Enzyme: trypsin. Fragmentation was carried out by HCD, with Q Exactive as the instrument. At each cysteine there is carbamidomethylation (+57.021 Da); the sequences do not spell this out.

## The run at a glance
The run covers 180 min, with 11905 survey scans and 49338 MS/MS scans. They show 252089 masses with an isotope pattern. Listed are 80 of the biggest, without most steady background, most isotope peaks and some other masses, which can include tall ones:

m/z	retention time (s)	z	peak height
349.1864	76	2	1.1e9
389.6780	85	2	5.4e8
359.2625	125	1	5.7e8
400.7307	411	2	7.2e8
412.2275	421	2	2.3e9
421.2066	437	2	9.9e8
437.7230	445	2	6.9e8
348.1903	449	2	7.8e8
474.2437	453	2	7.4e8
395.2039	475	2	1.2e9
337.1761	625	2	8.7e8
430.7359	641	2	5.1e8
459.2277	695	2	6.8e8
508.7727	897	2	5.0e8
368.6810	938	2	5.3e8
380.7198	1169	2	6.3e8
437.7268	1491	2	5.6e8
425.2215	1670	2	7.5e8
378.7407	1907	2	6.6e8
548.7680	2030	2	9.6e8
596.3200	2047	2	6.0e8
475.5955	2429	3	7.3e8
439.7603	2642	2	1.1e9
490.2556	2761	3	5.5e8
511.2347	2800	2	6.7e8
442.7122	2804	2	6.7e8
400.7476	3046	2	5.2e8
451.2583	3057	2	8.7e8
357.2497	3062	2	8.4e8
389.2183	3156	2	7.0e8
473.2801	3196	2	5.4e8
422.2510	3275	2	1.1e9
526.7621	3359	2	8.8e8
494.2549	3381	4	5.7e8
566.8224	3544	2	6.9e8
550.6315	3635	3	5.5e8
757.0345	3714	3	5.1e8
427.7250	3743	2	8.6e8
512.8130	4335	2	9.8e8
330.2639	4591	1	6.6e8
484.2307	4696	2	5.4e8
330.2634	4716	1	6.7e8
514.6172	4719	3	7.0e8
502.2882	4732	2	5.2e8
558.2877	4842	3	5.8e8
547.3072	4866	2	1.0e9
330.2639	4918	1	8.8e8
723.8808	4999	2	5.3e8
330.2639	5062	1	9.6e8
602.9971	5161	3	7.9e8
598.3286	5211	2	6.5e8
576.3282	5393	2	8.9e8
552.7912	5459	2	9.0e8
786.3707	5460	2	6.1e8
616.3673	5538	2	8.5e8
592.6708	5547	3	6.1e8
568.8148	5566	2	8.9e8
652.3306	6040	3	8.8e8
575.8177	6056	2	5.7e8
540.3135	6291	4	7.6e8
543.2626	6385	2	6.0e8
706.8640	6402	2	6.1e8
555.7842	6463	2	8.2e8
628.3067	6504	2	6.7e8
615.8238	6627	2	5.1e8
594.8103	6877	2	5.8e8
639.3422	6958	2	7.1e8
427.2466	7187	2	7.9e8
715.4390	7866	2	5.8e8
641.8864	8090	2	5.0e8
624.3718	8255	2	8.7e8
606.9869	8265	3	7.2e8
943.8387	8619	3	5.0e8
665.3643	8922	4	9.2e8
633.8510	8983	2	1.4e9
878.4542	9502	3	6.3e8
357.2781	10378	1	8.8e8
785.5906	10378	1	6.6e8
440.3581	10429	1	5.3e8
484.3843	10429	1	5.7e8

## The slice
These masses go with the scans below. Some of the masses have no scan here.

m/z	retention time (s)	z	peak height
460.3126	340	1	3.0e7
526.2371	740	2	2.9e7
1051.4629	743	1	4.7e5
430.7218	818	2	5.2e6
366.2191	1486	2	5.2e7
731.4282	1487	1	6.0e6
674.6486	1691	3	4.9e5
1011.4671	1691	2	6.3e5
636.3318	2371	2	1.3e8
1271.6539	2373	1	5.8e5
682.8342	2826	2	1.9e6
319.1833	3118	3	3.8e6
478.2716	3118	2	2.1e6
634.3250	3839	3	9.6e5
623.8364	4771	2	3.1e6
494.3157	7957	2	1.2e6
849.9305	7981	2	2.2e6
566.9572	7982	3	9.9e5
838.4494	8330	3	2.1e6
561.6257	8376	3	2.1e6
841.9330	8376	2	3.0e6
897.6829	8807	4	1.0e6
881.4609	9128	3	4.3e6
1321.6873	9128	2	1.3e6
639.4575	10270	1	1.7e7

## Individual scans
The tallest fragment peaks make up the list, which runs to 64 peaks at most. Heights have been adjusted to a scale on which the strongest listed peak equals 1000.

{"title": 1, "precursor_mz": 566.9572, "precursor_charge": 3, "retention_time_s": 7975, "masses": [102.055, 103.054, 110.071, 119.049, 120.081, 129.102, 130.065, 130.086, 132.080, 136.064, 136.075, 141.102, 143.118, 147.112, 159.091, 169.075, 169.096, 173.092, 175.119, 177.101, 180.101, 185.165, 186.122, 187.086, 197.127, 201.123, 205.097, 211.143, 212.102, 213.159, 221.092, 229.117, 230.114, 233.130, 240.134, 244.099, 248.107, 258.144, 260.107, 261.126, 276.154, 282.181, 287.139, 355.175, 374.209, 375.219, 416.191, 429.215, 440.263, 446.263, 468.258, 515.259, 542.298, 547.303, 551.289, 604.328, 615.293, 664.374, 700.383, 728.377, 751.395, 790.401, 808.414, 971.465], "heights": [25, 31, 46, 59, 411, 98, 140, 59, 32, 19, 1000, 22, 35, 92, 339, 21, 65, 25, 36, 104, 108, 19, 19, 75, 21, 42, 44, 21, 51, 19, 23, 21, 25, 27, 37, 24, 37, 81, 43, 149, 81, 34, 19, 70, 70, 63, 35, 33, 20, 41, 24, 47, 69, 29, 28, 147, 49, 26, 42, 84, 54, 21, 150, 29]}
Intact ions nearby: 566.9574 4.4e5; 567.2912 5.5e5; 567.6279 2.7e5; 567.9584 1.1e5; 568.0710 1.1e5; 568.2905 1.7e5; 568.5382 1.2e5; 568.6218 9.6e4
Putative peptide: LM[Oxidation]LPAWYGFGTAVEK, probability 99%
Ions assigned: 102.055 is immonium E; 120.081 is immonium F; 129.102 is y1-H2O; 130.086 is y1-NH3; 136.075 is immonium Y; 141.102 is internal PA-CO; 147.112 is y1; 159.091 is immonium W; 169.096 is internal PA; 173.092 is internal TA; 177.101 is internal GF-CO; 197.127 is b2-CH4SO; 201.123 is internal VE-CO; 205.097 is internal GF; 211.143 is internal LP; 212.102 is internal GTA-H2O; 221.092 is internal YG; 229.117 is internal VE; 230.114 is internal GTA; 233.130 is a2; 258.144 is y2-H2O; 261.126 is b2; 276.154 is y2; 282.181 is internal LPA; 355.175 is internal PAW; 374.209 is b3; 375.219 is y3; 429.215 is internal M[Oxidation]LPA; 446.263 is y4; 468.258 is internal LPAW; 542.298 is b5; 547.303 is y5; 604.328 is y6; 664.374 is b6-CH4SO; 700.383 is a6; 728.377 is b6; 751.395 is y7; 790.401 is y8-H2O; 808.414 is y8

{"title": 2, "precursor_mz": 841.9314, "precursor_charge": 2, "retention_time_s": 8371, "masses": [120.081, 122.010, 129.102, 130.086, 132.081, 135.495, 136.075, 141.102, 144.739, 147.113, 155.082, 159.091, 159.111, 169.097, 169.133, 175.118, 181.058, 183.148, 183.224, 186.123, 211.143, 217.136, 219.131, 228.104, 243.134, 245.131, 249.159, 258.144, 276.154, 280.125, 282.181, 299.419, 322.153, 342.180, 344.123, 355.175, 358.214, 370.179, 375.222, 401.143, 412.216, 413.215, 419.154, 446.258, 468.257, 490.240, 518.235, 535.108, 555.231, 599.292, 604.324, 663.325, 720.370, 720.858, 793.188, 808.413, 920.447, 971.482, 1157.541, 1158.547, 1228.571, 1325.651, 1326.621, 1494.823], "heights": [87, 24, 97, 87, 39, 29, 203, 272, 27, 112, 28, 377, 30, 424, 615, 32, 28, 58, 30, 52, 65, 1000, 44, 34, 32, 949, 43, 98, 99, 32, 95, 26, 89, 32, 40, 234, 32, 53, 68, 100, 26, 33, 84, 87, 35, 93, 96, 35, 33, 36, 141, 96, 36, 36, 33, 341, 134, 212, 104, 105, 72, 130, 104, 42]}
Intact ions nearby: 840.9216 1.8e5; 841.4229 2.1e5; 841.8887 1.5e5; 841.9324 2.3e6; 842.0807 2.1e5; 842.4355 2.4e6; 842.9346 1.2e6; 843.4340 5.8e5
Against scan 1, the neutral mass is about 16.00 Da lighter. Recurring here: scan 1's y1, y2, y3, y4, y6 and y8. Shifted by that mass: scan 1's b2 to 245.131, b3 to 358.214.
Putative peptide: LMLPAWYGFGTAVEK, probability 99%
Ions assigned: 120.081 is immonium F; 129.102 is y1-H2O; 130.086 is y1-NH3; 136.075 is immonium Y; 141.102 is internal PA-CO; 147.113 is y1; 159.091 is immonium W; 169.097 is internal PA; 183.148 is internal LP-CO; 211.143 is internal LP; 217.136 is a2; 245.131 is b2; 258.144 is y2-H2O; 276.154 is y2; 282.181 is internal LPA; 342.180 is internal MLP; 355.175 is internal PAW; 358.214 is b3; 375.222 is y3; 446.258 is y4; 468.257 is internal LPAW; 518.235 is internal PAWY; 604.324 is y6; 663.325 is y12^2; 808.413 is y8; 971.482 is y9; 1157.541 is y10; 1158.547 is y10 isotope; 1325.651 is y12

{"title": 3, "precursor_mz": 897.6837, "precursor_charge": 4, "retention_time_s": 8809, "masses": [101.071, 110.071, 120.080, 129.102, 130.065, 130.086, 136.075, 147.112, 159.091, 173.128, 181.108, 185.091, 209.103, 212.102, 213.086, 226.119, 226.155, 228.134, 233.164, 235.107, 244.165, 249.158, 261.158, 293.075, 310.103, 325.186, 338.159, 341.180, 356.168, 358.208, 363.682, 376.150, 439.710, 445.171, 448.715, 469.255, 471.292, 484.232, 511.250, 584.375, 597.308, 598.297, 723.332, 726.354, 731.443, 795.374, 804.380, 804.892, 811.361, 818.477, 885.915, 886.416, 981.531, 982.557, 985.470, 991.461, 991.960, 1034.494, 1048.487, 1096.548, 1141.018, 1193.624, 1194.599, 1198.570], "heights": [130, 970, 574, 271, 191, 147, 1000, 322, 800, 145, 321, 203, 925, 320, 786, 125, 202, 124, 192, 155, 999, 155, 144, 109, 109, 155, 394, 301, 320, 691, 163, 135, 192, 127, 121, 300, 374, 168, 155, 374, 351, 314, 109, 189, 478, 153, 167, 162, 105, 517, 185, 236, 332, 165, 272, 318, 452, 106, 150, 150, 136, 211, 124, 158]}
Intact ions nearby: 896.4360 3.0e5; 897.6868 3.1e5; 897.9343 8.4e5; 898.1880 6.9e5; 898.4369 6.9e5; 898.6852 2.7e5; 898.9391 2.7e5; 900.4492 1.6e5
Putative peptide: HAFIEQSTAWLDAHYPNLADNPDYSFIINPK, probability 99%
Ions assigned: 101.071 is immonium Q; 110.071 is immonium H; 120.080 is immonium F; 129.102 is y1-H2O; 130.086 is y1-NH3; 136.075 is immonium Y; 147.112 is y1; 159.091 is immonium W; 181.108 is a2; 185.091 is internal PD-CO; 209.103 is b2; 212.102 is internal PN; 213.086 is internal PD; 226.155 is y2-H2O; 228.134 is internal NL; 233.164 is internal FI-CO; 235.107 is internal SF; 244.165 is y2; 261.158 is internal FI; 325.186 is internal PNL; 338.159 is b3-H2O; 341.180 is y3-NH3; 356.168 is b3; 358.208 is y3; 363.682 is b6^2; 376.150 is internal PDY; 448.715 is b8-H2O^2; 469.255 is b4; 471.292 is y4; 484.232 is b9-H2O^2; 511.250 is internal YSFI; 584.375 is y5; 597.308 is y10^2; 598.297 is b5; 723.332 is internal PDYSFI; 726.354 is b6; 731.443 is y6; 795.374 is b7-H2O; 804.380 is b14^2; 818.477 is y7; 885.915 is b15^2; 886.416 is b15^2 isotope; 981.531 is y8; 985.470 is b9; 991.461 is b17^2; 991.960 is b17^2 isotope; 1193.624 is y10

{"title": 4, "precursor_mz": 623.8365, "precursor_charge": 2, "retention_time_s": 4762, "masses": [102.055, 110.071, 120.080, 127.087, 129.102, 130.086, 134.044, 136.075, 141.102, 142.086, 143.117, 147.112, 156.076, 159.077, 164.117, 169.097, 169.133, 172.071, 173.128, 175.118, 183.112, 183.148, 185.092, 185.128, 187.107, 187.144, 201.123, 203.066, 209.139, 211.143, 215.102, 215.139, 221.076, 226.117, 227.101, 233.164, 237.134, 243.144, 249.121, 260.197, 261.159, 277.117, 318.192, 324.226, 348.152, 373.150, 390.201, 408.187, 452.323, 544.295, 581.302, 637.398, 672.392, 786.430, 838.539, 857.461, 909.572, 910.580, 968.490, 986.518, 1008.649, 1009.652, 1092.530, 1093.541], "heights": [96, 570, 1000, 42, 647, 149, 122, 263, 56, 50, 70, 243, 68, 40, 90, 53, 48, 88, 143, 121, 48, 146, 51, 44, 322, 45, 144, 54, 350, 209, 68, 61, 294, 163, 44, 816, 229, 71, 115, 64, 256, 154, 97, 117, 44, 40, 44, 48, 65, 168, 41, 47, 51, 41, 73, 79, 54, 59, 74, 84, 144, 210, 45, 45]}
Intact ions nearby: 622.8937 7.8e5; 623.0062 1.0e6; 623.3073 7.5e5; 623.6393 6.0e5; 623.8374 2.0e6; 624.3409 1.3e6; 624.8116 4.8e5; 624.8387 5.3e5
Putative peptide: IFEANKPLLSD, probability 99%
Ions assigned: 102.055 is immonium E; 120.080 is immonium F; 134.044 is y1; 203.066 is y2-H2O; 221.076 is y2; 233.164 is a2; 261.159 is b2; 324.226 is internal PLL; 348.152 is internal FEA; 390.201 is b3; 452.323 is internal KPLL; 544.295 is y5; 672.392 is y6; 786.430 is y7; 857.461 is y8; 986.518 is y9

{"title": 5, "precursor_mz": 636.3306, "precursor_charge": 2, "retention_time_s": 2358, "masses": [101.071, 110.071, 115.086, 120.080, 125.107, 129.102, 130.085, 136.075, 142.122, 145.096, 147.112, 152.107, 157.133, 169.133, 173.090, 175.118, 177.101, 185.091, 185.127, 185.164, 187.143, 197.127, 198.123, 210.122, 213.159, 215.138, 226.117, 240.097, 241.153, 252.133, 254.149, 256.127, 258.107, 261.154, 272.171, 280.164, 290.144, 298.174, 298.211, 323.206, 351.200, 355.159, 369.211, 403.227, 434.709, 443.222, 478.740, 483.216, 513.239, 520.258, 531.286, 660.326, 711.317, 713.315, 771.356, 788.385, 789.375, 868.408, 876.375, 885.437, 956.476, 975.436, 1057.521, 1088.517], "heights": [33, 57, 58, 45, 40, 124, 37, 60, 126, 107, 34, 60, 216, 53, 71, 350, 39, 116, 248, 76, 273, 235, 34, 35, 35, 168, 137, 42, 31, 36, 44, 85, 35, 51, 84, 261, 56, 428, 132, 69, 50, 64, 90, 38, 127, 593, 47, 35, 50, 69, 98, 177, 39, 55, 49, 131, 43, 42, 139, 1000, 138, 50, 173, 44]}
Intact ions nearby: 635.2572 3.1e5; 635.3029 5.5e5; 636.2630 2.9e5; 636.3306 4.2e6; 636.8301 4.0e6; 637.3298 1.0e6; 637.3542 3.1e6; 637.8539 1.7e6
Putative peptide: LTTAPQEQLDR, probability 99%
Ions assigned: 101.071 is immonium Q; 145.096 is internal TA-CO; 173.090 is internal TA; 175.118 is y1; 187.143 is a2; 197.127 is b2-H2O; 198.123 is internal PQ-CO; 215.138 is b2; 226.117 is internal PQ; 240.097 is internal QE-H2O; 258.107 is internal QE; 290.144 is y2; 298.174 is b3-H2O; 355.159 is internal PQE; 369.211 is b4-H2O; 403.227 is y3; 434.709 is y7-NH3^2; 443.222 is y7^2; 478.740 is y8^2; 483.216 is internal PQEQ; 520.258 is y9-H2O^2; 531.286 is y4; 660.326 is y5; 771.356 is y6-NH3; 788.385 is y6; 868.408 is y7-NH3; 885.437 is y7; 956.476 is y8; 1057.521 is y9

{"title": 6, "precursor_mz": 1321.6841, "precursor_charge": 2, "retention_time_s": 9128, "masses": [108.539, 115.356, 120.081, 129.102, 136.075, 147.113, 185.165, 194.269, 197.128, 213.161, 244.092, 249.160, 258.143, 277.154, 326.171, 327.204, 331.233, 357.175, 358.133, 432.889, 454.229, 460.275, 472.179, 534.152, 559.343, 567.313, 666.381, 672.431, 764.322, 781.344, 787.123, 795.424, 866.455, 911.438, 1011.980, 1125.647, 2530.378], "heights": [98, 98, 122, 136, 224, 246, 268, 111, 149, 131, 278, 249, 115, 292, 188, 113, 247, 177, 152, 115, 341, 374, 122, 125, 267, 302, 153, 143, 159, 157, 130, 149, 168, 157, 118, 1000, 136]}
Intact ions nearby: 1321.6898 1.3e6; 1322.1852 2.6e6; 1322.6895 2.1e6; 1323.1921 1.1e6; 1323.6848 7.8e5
Putative peptide: VINENGGNIGETYGVPVEQIVEAIK, probability 90%
Ions assigned: 129.102 is y1-H2O; 136.075 is immonium Y; 147.113 is y1; 185.165 is a2; 197.128 is internal VP; 213.161 is b2; 244.092 is internal NE; 326.171 is internal PVE; 327.204 is b3; 331.233 is y3; 357.175 is internal INE; 358.133 is internal NEN; 454.229 is internal PVEQ; 460.275 is y4; 559.343 is y5; 567.313 is internal PVEQI; 666.381 is internal PVEQIV; 672.431 is y6; 781.344 is b8-NH3; 866.455 is y16^2; 1125.647 is y10

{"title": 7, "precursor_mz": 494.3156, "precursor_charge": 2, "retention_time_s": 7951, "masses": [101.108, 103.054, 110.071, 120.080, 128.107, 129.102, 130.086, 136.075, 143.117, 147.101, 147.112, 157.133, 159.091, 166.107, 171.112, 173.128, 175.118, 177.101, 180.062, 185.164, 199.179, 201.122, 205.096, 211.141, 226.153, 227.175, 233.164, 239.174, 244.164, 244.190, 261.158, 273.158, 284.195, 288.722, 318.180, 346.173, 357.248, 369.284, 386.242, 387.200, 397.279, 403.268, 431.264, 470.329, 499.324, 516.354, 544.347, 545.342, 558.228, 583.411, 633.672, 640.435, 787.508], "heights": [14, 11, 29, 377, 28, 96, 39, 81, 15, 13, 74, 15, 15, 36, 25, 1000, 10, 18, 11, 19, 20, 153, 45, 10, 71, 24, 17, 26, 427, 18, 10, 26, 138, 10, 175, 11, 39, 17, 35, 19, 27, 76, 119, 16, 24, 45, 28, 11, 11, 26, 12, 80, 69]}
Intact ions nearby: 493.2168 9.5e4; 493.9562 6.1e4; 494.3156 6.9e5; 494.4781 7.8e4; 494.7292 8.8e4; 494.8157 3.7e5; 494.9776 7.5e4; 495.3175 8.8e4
Putative peptide: GFLSLIIPK, probability 95%
Ions assigned: 101.108 is immonium K; 120.080 is immonium F; 129.102 is y1-H2O; 130.086 is y1-NH3; 147.112 is y1; 177.101 is a2; 205.096 is b2; 226.153 is y2-H2O; 244.164 is y2; 318.180 is b3; 357.248 is y3; 387.200 is b4-H2O; 470.329 is y4; 583.411 is y5

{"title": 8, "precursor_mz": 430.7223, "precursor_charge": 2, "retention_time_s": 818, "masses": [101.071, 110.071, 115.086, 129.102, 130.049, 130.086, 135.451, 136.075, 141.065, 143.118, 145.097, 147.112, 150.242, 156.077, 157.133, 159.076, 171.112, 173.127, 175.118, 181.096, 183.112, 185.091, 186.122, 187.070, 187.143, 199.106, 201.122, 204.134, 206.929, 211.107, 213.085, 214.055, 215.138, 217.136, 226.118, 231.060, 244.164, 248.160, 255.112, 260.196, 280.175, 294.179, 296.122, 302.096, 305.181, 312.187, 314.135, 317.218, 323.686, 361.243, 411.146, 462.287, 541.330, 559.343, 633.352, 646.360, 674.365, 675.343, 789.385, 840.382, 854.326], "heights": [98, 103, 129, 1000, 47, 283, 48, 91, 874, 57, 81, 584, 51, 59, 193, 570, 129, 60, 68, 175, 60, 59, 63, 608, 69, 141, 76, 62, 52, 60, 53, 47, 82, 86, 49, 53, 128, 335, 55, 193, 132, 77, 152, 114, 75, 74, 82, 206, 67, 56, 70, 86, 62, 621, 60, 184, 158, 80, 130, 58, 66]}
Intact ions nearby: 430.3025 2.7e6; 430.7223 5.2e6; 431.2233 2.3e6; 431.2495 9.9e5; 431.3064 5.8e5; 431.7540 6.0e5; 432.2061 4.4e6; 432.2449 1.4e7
Putative peptide: ADDPTITK, probability 99%
Ions assigned: 129.102 is y1-H2O; 130.086 is y1-NH3; 147.112 is y1; 159.076 is a2; 187.070 is b2; 248.160 is y2; 280.175 is y5^2; 296.122 is internal DPT-H2O; 302.096 is b3; 314.135 is internal DPT; 361.243 is y3; 462.287 is y4; 541.330 is y5-H2O; 559.343 is y5; 674.365 is y6

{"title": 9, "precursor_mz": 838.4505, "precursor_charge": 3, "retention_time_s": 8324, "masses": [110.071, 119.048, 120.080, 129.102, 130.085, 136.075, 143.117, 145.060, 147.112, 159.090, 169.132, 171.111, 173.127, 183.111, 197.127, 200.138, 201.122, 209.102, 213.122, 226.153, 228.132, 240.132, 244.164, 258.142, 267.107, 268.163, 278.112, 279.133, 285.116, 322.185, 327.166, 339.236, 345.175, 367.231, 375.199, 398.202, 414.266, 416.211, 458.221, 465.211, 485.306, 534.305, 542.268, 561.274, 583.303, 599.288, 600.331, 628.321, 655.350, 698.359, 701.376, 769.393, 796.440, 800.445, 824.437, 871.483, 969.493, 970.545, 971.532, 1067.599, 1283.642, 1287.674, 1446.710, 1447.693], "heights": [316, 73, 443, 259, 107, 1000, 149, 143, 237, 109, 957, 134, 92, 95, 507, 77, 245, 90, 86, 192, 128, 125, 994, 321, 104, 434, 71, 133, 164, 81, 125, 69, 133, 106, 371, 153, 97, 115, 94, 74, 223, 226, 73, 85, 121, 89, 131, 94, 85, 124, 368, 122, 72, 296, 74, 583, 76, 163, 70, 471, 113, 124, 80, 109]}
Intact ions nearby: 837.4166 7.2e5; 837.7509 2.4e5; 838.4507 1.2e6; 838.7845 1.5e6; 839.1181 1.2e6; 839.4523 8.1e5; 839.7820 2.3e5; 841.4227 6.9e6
Putative peptide: SGLSAVNYLHALGYPVAVTDAGLPK, probability 99%
Ions assigned: 110.071 is immonium H; 129.102 is y1-H2O; 130.085 is y1-NH3; 136.075 is immonium Y; 143.117 is internal GL-CO; 145.060 is b2; 147.112 is y1; 169.132 is internal PV-CO; 171.111 is internal GL; 173.127 is internal LS-CO; 183.111 is internal LS-H2O; 197.127 is internal PV; 201.122 is internal LS; 209.102 is internal HA; 226.153 is y2-H2O; 240.132 is b3-H2O; 244.164 is y2; 258.142 is b3; 268.163 is internal PVA; 278.112 is internal NY; 322.185 is internal LHA; 327.166 is b4-H2O; 339.236 is y3-H2O; 345.175 is b4; 367.231 is internal PVAV; 398.202 is b5-H2O; 414.266 is y4; 416.211 is b5; 485.306 is y5; 534.305 is y11^2; 583.303 is y6-NH3; 600.331 is y6; 701.376 is y7; 800.445 is y8; 871.483 is y9; 970.545 is y10; 1067.599 is y11; 1287.674 is y13

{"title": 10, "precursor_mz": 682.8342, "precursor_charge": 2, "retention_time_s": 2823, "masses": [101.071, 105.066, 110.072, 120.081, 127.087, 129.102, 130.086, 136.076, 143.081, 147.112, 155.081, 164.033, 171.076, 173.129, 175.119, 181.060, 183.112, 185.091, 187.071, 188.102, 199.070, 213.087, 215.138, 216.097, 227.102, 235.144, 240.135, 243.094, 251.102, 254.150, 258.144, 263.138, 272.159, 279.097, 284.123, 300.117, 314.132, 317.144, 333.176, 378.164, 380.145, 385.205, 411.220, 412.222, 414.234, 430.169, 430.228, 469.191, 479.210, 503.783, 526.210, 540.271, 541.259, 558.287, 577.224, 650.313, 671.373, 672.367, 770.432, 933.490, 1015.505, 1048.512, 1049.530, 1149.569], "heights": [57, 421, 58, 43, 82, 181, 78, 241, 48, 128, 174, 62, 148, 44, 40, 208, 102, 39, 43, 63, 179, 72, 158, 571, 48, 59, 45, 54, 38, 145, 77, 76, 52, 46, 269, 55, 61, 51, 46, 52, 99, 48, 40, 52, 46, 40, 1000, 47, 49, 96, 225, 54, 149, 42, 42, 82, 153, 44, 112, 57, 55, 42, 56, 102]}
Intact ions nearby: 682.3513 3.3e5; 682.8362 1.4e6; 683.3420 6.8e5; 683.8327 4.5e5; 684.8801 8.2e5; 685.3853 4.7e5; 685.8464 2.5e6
Putative peptide: SQTDYVLQPGEK, probability 99%
Ions assigned: 101.071 is immonium Q; 127.087 is internal PG-CO; 129.102 is y1-H2O; 130.086 is y1-NH3; 136.076 is immonium Y; 147.112 is y1; 155.081 is internal PG; 187.071 is internal GE; 188.102 is a2; 199.070 is b2-NH3; 216.097 is b2; 235.144 is internal YV-CO; 251.102 is internal DY-CO; 258.144 is y2-H2O; 263.138 is internal YV; 279.097 is internal DY; 284.123 is internal PGE; 300.117 is b3-NH3; 317.144 is b3; 333.176 is y3; 378.164 is internal DYV; 380.145 is internal TDY; 412.222 is y4-H2O; 430.228 is y4; 479.210 is internal TDYV; 540.271 is y5-H2O; 541.259 is y5-NH3; 558.287 is y5; 577.224 is b5-H2O; 671.373 is y6; 770.432 is y7; 933.490 is y8; 1048.512 is y9; 1149.569 is y10

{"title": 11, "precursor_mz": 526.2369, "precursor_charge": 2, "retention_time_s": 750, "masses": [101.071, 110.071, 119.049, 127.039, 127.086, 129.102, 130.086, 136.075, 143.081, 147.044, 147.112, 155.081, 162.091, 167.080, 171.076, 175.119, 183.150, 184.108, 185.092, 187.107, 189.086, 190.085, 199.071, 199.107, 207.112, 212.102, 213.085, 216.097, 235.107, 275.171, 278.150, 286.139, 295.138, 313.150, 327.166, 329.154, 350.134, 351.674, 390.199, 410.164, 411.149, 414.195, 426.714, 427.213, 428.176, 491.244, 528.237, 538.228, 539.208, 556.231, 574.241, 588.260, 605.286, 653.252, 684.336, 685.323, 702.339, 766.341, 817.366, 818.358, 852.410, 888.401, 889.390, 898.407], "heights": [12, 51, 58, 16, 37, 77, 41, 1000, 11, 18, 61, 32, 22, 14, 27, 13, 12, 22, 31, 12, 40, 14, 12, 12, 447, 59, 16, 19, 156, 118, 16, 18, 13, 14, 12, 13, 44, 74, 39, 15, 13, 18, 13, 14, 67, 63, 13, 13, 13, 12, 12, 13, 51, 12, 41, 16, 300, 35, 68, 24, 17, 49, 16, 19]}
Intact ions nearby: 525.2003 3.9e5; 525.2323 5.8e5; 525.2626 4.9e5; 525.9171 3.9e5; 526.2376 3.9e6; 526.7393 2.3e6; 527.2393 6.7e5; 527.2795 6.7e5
Putative peptide: YADPNTDGAK, probability 99%
Ions assigned: 129.102 is y1-H2O; 130.086 is y1-NH3; 136.075 is immonium Y; 147.112 is y1; 184.108 is internal PN-CO; 185.092 is internal DP-CO; 207.112 is a2; 212.102 is internal PN; 213.085 is internal DP; 216.097 is internal NT; 235.107 is b2; 275.171 is y3; 295.138 is internal PNT-H2O; 313.150 is internal PNT; 350.134 is b3; 351.674 is y7^2; 390.199 is y4; 428.176 is internal DPNT; 491.244 is y5; 556.231 is internal PNTDGA; 588.260 is y6-NH3; 605.286 is y6; 684.336 is y7-H2O; 702.339 is y7; 817.366 is y8; 888.401 is y9

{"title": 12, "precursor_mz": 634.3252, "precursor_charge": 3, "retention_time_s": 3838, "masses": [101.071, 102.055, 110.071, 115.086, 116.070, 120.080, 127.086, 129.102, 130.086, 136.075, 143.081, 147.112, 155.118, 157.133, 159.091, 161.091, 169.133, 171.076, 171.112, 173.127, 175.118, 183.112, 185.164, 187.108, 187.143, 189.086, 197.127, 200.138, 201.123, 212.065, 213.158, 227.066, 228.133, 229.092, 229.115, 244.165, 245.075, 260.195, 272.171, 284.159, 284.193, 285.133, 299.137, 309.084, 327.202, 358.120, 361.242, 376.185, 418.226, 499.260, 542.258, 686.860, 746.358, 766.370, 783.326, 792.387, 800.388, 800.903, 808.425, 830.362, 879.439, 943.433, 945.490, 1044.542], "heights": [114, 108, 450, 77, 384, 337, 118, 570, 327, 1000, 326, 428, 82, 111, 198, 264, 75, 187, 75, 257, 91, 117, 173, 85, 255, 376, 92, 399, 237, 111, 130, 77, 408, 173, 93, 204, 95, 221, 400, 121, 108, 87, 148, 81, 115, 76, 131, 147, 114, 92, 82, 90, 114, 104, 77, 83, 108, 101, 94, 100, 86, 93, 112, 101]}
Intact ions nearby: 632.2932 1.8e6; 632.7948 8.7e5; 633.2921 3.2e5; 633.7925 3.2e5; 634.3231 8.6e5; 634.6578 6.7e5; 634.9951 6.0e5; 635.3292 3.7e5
Putative peptide: no reliable match

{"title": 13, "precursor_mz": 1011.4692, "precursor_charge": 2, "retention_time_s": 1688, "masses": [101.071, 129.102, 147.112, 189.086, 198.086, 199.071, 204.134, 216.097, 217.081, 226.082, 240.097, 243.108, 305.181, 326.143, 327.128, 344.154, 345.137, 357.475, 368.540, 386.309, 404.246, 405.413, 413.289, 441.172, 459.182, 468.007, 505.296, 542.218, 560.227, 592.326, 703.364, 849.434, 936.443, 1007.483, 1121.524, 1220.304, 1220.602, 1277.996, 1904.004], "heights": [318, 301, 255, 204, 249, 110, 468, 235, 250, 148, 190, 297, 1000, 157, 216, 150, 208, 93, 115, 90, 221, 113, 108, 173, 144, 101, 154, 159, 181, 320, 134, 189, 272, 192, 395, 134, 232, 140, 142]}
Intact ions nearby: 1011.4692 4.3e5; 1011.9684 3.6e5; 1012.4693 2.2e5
Putative peptide: SEQNTNQVNASEQSTVTGK, probability 99%
Ions assigned: 101.071 is immonium Q; 129.102 is y1-H2O; 147.112 is y1; 189.086 is a2; 198.086 is internal NT-H2O; 199.071 is b2-H2O; 204.134 is y2; 216.097 is internal NT; 217.081 is b2; 243.108 is internal QN; 305.181 is y3; 326.143 is internal QNT-H2O; 327.128 is b3-H2O; 344.154 is internal QNT; 345.137 is b3; 404.246 is y4; 441.172 is b4-H2O; 459.182 is b4; 505.296 is y5; 542.218 is b5-H2O; 560.227 is b5; 592.326 is y6; 703.364 is y7-NH3; 849.434 is y8; 936.443 is y9; 1007.483 is y10; 1121.524 is y11; 1220.602 is y12

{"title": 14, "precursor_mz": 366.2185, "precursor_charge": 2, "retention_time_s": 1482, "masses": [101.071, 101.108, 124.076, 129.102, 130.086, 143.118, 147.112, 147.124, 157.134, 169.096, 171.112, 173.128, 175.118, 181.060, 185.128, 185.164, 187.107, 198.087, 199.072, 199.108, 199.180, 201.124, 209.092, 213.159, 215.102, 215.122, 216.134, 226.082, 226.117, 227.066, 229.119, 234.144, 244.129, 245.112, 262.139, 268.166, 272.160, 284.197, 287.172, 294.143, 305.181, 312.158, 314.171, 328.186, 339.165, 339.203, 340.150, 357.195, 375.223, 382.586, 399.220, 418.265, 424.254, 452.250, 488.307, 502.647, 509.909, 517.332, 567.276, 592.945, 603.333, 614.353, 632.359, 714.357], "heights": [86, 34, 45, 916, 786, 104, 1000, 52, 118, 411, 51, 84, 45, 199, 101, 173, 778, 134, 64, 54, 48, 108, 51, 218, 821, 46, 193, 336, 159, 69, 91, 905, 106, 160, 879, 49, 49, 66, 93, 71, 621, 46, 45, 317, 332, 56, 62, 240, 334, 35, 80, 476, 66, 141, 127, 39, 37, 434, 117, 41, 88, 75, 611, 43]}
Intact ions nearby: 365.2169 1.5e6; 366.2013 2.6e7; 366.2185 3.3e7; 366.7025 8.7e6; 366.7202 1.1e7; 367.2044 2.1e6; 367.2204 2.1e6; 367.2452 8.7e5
Putative peptide: VDVLASK, probability 99%
Ions assigned: 101.108 is immonium K; 129.102 is y1-H2O; 130.086 is y1-NH3; 147.112 is y1; 157.134 is internal LA-CO; 185.128 is internal LA; 185.164 is internal VL-CO; 187.107 is a2; 201.124 is y4-NH3^2; 213.159 is internal VL; 215.102 is b2; 216.134 is y2-H2O; 234.144 is y2; 272.160 is internal LAS; 284.197 is internal VLA; 287.172 is y3-H2O; 305.181 is y3; 314.171 is b3; 328.186 is internal DVL; 399.220 is internal DVLA; 418.265 is y4; 517.332 is y5; 614.353 is y6-H2O; 632.359 is y6

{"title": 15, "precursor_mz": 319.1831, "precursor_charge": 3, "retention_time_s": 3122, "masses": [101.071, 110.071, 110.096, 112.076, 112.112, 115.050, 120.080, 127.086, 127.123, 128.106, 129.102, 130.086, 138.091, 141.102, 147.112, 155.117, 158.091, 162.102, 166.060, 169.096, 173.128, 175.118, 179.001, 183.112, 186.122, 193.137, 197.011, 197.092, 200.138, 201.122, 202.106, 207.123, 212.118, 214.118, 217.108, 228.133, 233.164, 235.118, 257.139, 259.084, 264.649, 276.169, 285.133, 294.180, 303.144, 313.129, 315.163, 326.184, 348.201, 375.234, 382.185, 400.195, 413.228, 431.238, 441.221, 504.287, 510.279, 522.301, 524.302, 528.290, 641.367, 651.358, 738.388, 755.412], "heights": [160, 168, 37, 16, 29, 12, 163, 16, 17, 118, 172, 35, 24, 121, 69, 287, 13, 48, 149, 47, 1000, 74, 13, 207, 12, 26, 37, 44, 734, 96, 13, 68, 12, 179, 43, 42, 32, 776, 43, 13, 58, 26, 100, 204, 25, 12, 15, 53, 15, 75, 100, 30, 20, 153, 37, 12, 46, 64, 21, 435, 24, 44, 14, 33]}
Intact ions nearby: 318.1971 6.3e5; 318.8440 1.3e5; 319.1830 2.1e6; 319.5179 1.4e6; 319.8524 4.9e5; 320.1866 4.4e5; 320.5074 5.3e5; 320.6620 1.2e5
Putative peptide: TVNIPHFK, probability 99%
Ions assigned: 110.071 is immonium H; 120.080 is immonium F; 129.102 is y1-H2O; 130.086 is y1-NH3; 147.112 is y1; 173.128 is a2; 183.112 is b2-H2O; 201.122 is b2; 264.649 is y4^2; 276.169 is y2-H2O; 294.180 is y2; 315.163 is b3; 348.201 is internal IPH; 382.185 is internal PHF; 413.228 is y3-H2O; 431.238 is y3; 510.279 is y4-H2O; 528.290 is y4; 738.388 is y6-NH3; 755.412 is y6

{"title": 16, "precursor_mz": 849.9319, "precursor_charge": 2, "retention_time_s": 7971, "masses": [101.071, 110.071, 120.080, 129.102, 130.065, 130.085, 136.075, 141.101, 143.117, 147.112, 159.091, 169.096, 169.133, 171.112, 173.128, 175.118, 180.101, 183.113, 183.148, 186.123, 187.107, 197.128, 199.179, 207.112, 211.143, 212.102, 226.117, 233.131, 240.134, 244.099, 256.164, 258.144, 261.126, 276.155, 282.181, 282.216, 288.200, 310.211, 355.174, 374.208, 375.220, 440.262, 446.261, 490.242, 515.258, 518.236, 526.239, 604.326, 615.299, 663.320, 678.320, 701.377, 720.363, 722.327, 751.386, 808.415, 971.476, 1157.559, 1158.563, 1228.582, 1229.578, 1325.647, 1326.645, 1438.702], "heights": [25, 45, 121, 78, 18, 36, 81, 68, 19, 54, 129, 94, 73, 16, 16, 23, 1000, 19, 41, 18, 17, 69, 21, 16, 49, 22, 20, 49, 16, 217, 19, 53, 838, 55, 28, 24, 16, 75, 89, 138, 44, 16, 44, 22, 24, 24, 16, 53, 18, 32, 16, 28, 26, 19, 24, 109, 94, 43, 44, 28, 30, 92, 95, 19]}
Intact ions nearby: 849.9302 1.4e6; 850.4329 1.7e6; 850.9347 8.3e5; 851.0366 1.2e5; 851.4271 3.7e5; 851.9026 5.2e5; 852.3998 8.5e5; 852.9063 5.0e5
Same neutral mass as scan 1, in a different charge state and at about the same time. Shared peaks include scan 1's b3, y1, y2, y3, y4, y6, y7 and y8.
Putative peptide: LM[Oxidation]LPAWYGFGTAVEK, probability 99%
Ions assigned: 120.080 is immonium F; 129.102 is y1-H2O; 130.085 is y1-NH3; 136.075 is immonium Y; 141.101 is internal PA-CO; 143.117 is internal AV-CO; 147.112 is y1; 159.091 is immonium W; 169.096 is internal PA; 171.112 is internal AV; 183.148 is internal LP-CO; 197.128 is b2-CH4SO; 211.143 is internal LP; 233.131 is a2; 258.144 is y2-H2O; 261.126 is b2; 276.155 is y2; 282.181 is internal LPA; 310.211 is b3-CH4SO; 355.174 is internal PAW; 374.208 is b3; 375.220 is y3; 446.261 is y4; 518.236 is internal PAWY; 604.326 is y6; 663.320 is y12^2; 722.327 is internal PAWYGF; 751.386 is y7; 808.415 is y8; 971.476 is y9; 1157.559 is y10; 1158.563 is y10 isotope; 1228.582 is y11; 1229.578 is y11 isotope; 1325.647 is y12; 1326.645 is y12 isotope; 1438.702 is y13

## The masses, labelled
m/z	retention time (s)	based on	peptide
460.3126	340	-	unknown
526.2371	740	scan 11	YADPNTDGAK
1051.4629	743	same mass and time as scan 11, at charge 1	YADPNTDGAK
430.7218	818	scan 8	ADDPTITK
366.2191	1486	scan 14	VDVLASK
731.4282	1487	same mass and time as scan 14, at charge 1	VDVLASK
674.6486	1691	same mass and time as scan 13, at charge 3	SEQNTNQVNASEQSTVTGK
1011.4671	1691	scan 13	SEQNTNQVNASEQSTVTGK
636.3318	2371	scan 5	LTTAPQEQLDR
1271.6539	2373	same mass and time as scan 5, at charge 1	LTTAPQEQLDR
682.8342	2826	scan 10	SQTDYVLQPGEK
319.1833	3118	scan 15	TVNIPHFK
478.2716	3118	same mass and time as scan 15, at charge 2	TVNIPHFK
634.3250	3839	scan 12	unknown
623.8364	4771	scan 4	IFEANKPLLSD
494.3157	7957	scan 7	GFLSLIIPK
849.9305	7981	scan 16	LM[Oxidation]LPAWYGFGTAVEK
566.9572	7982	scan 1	LM[Oxidation]LPAWYGFGTAVEK
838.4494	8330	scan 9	SGLSAVNYLHALGYPVAVTDAGLPK
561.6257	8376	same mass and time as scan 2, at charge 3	LMLPAWYGFGTAVEK
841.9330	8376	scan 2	LMLPAWYGFGTAVEK
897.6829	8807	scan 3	HAFIEQSTAWLDAHYPNLADNPDYSFIINPK
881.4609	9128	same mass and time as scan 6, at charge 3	VINENGGNIGETYGVPVEQIVEAIK
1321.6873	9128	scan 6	VINENGGNIGETYGVPVEQIVEAIK
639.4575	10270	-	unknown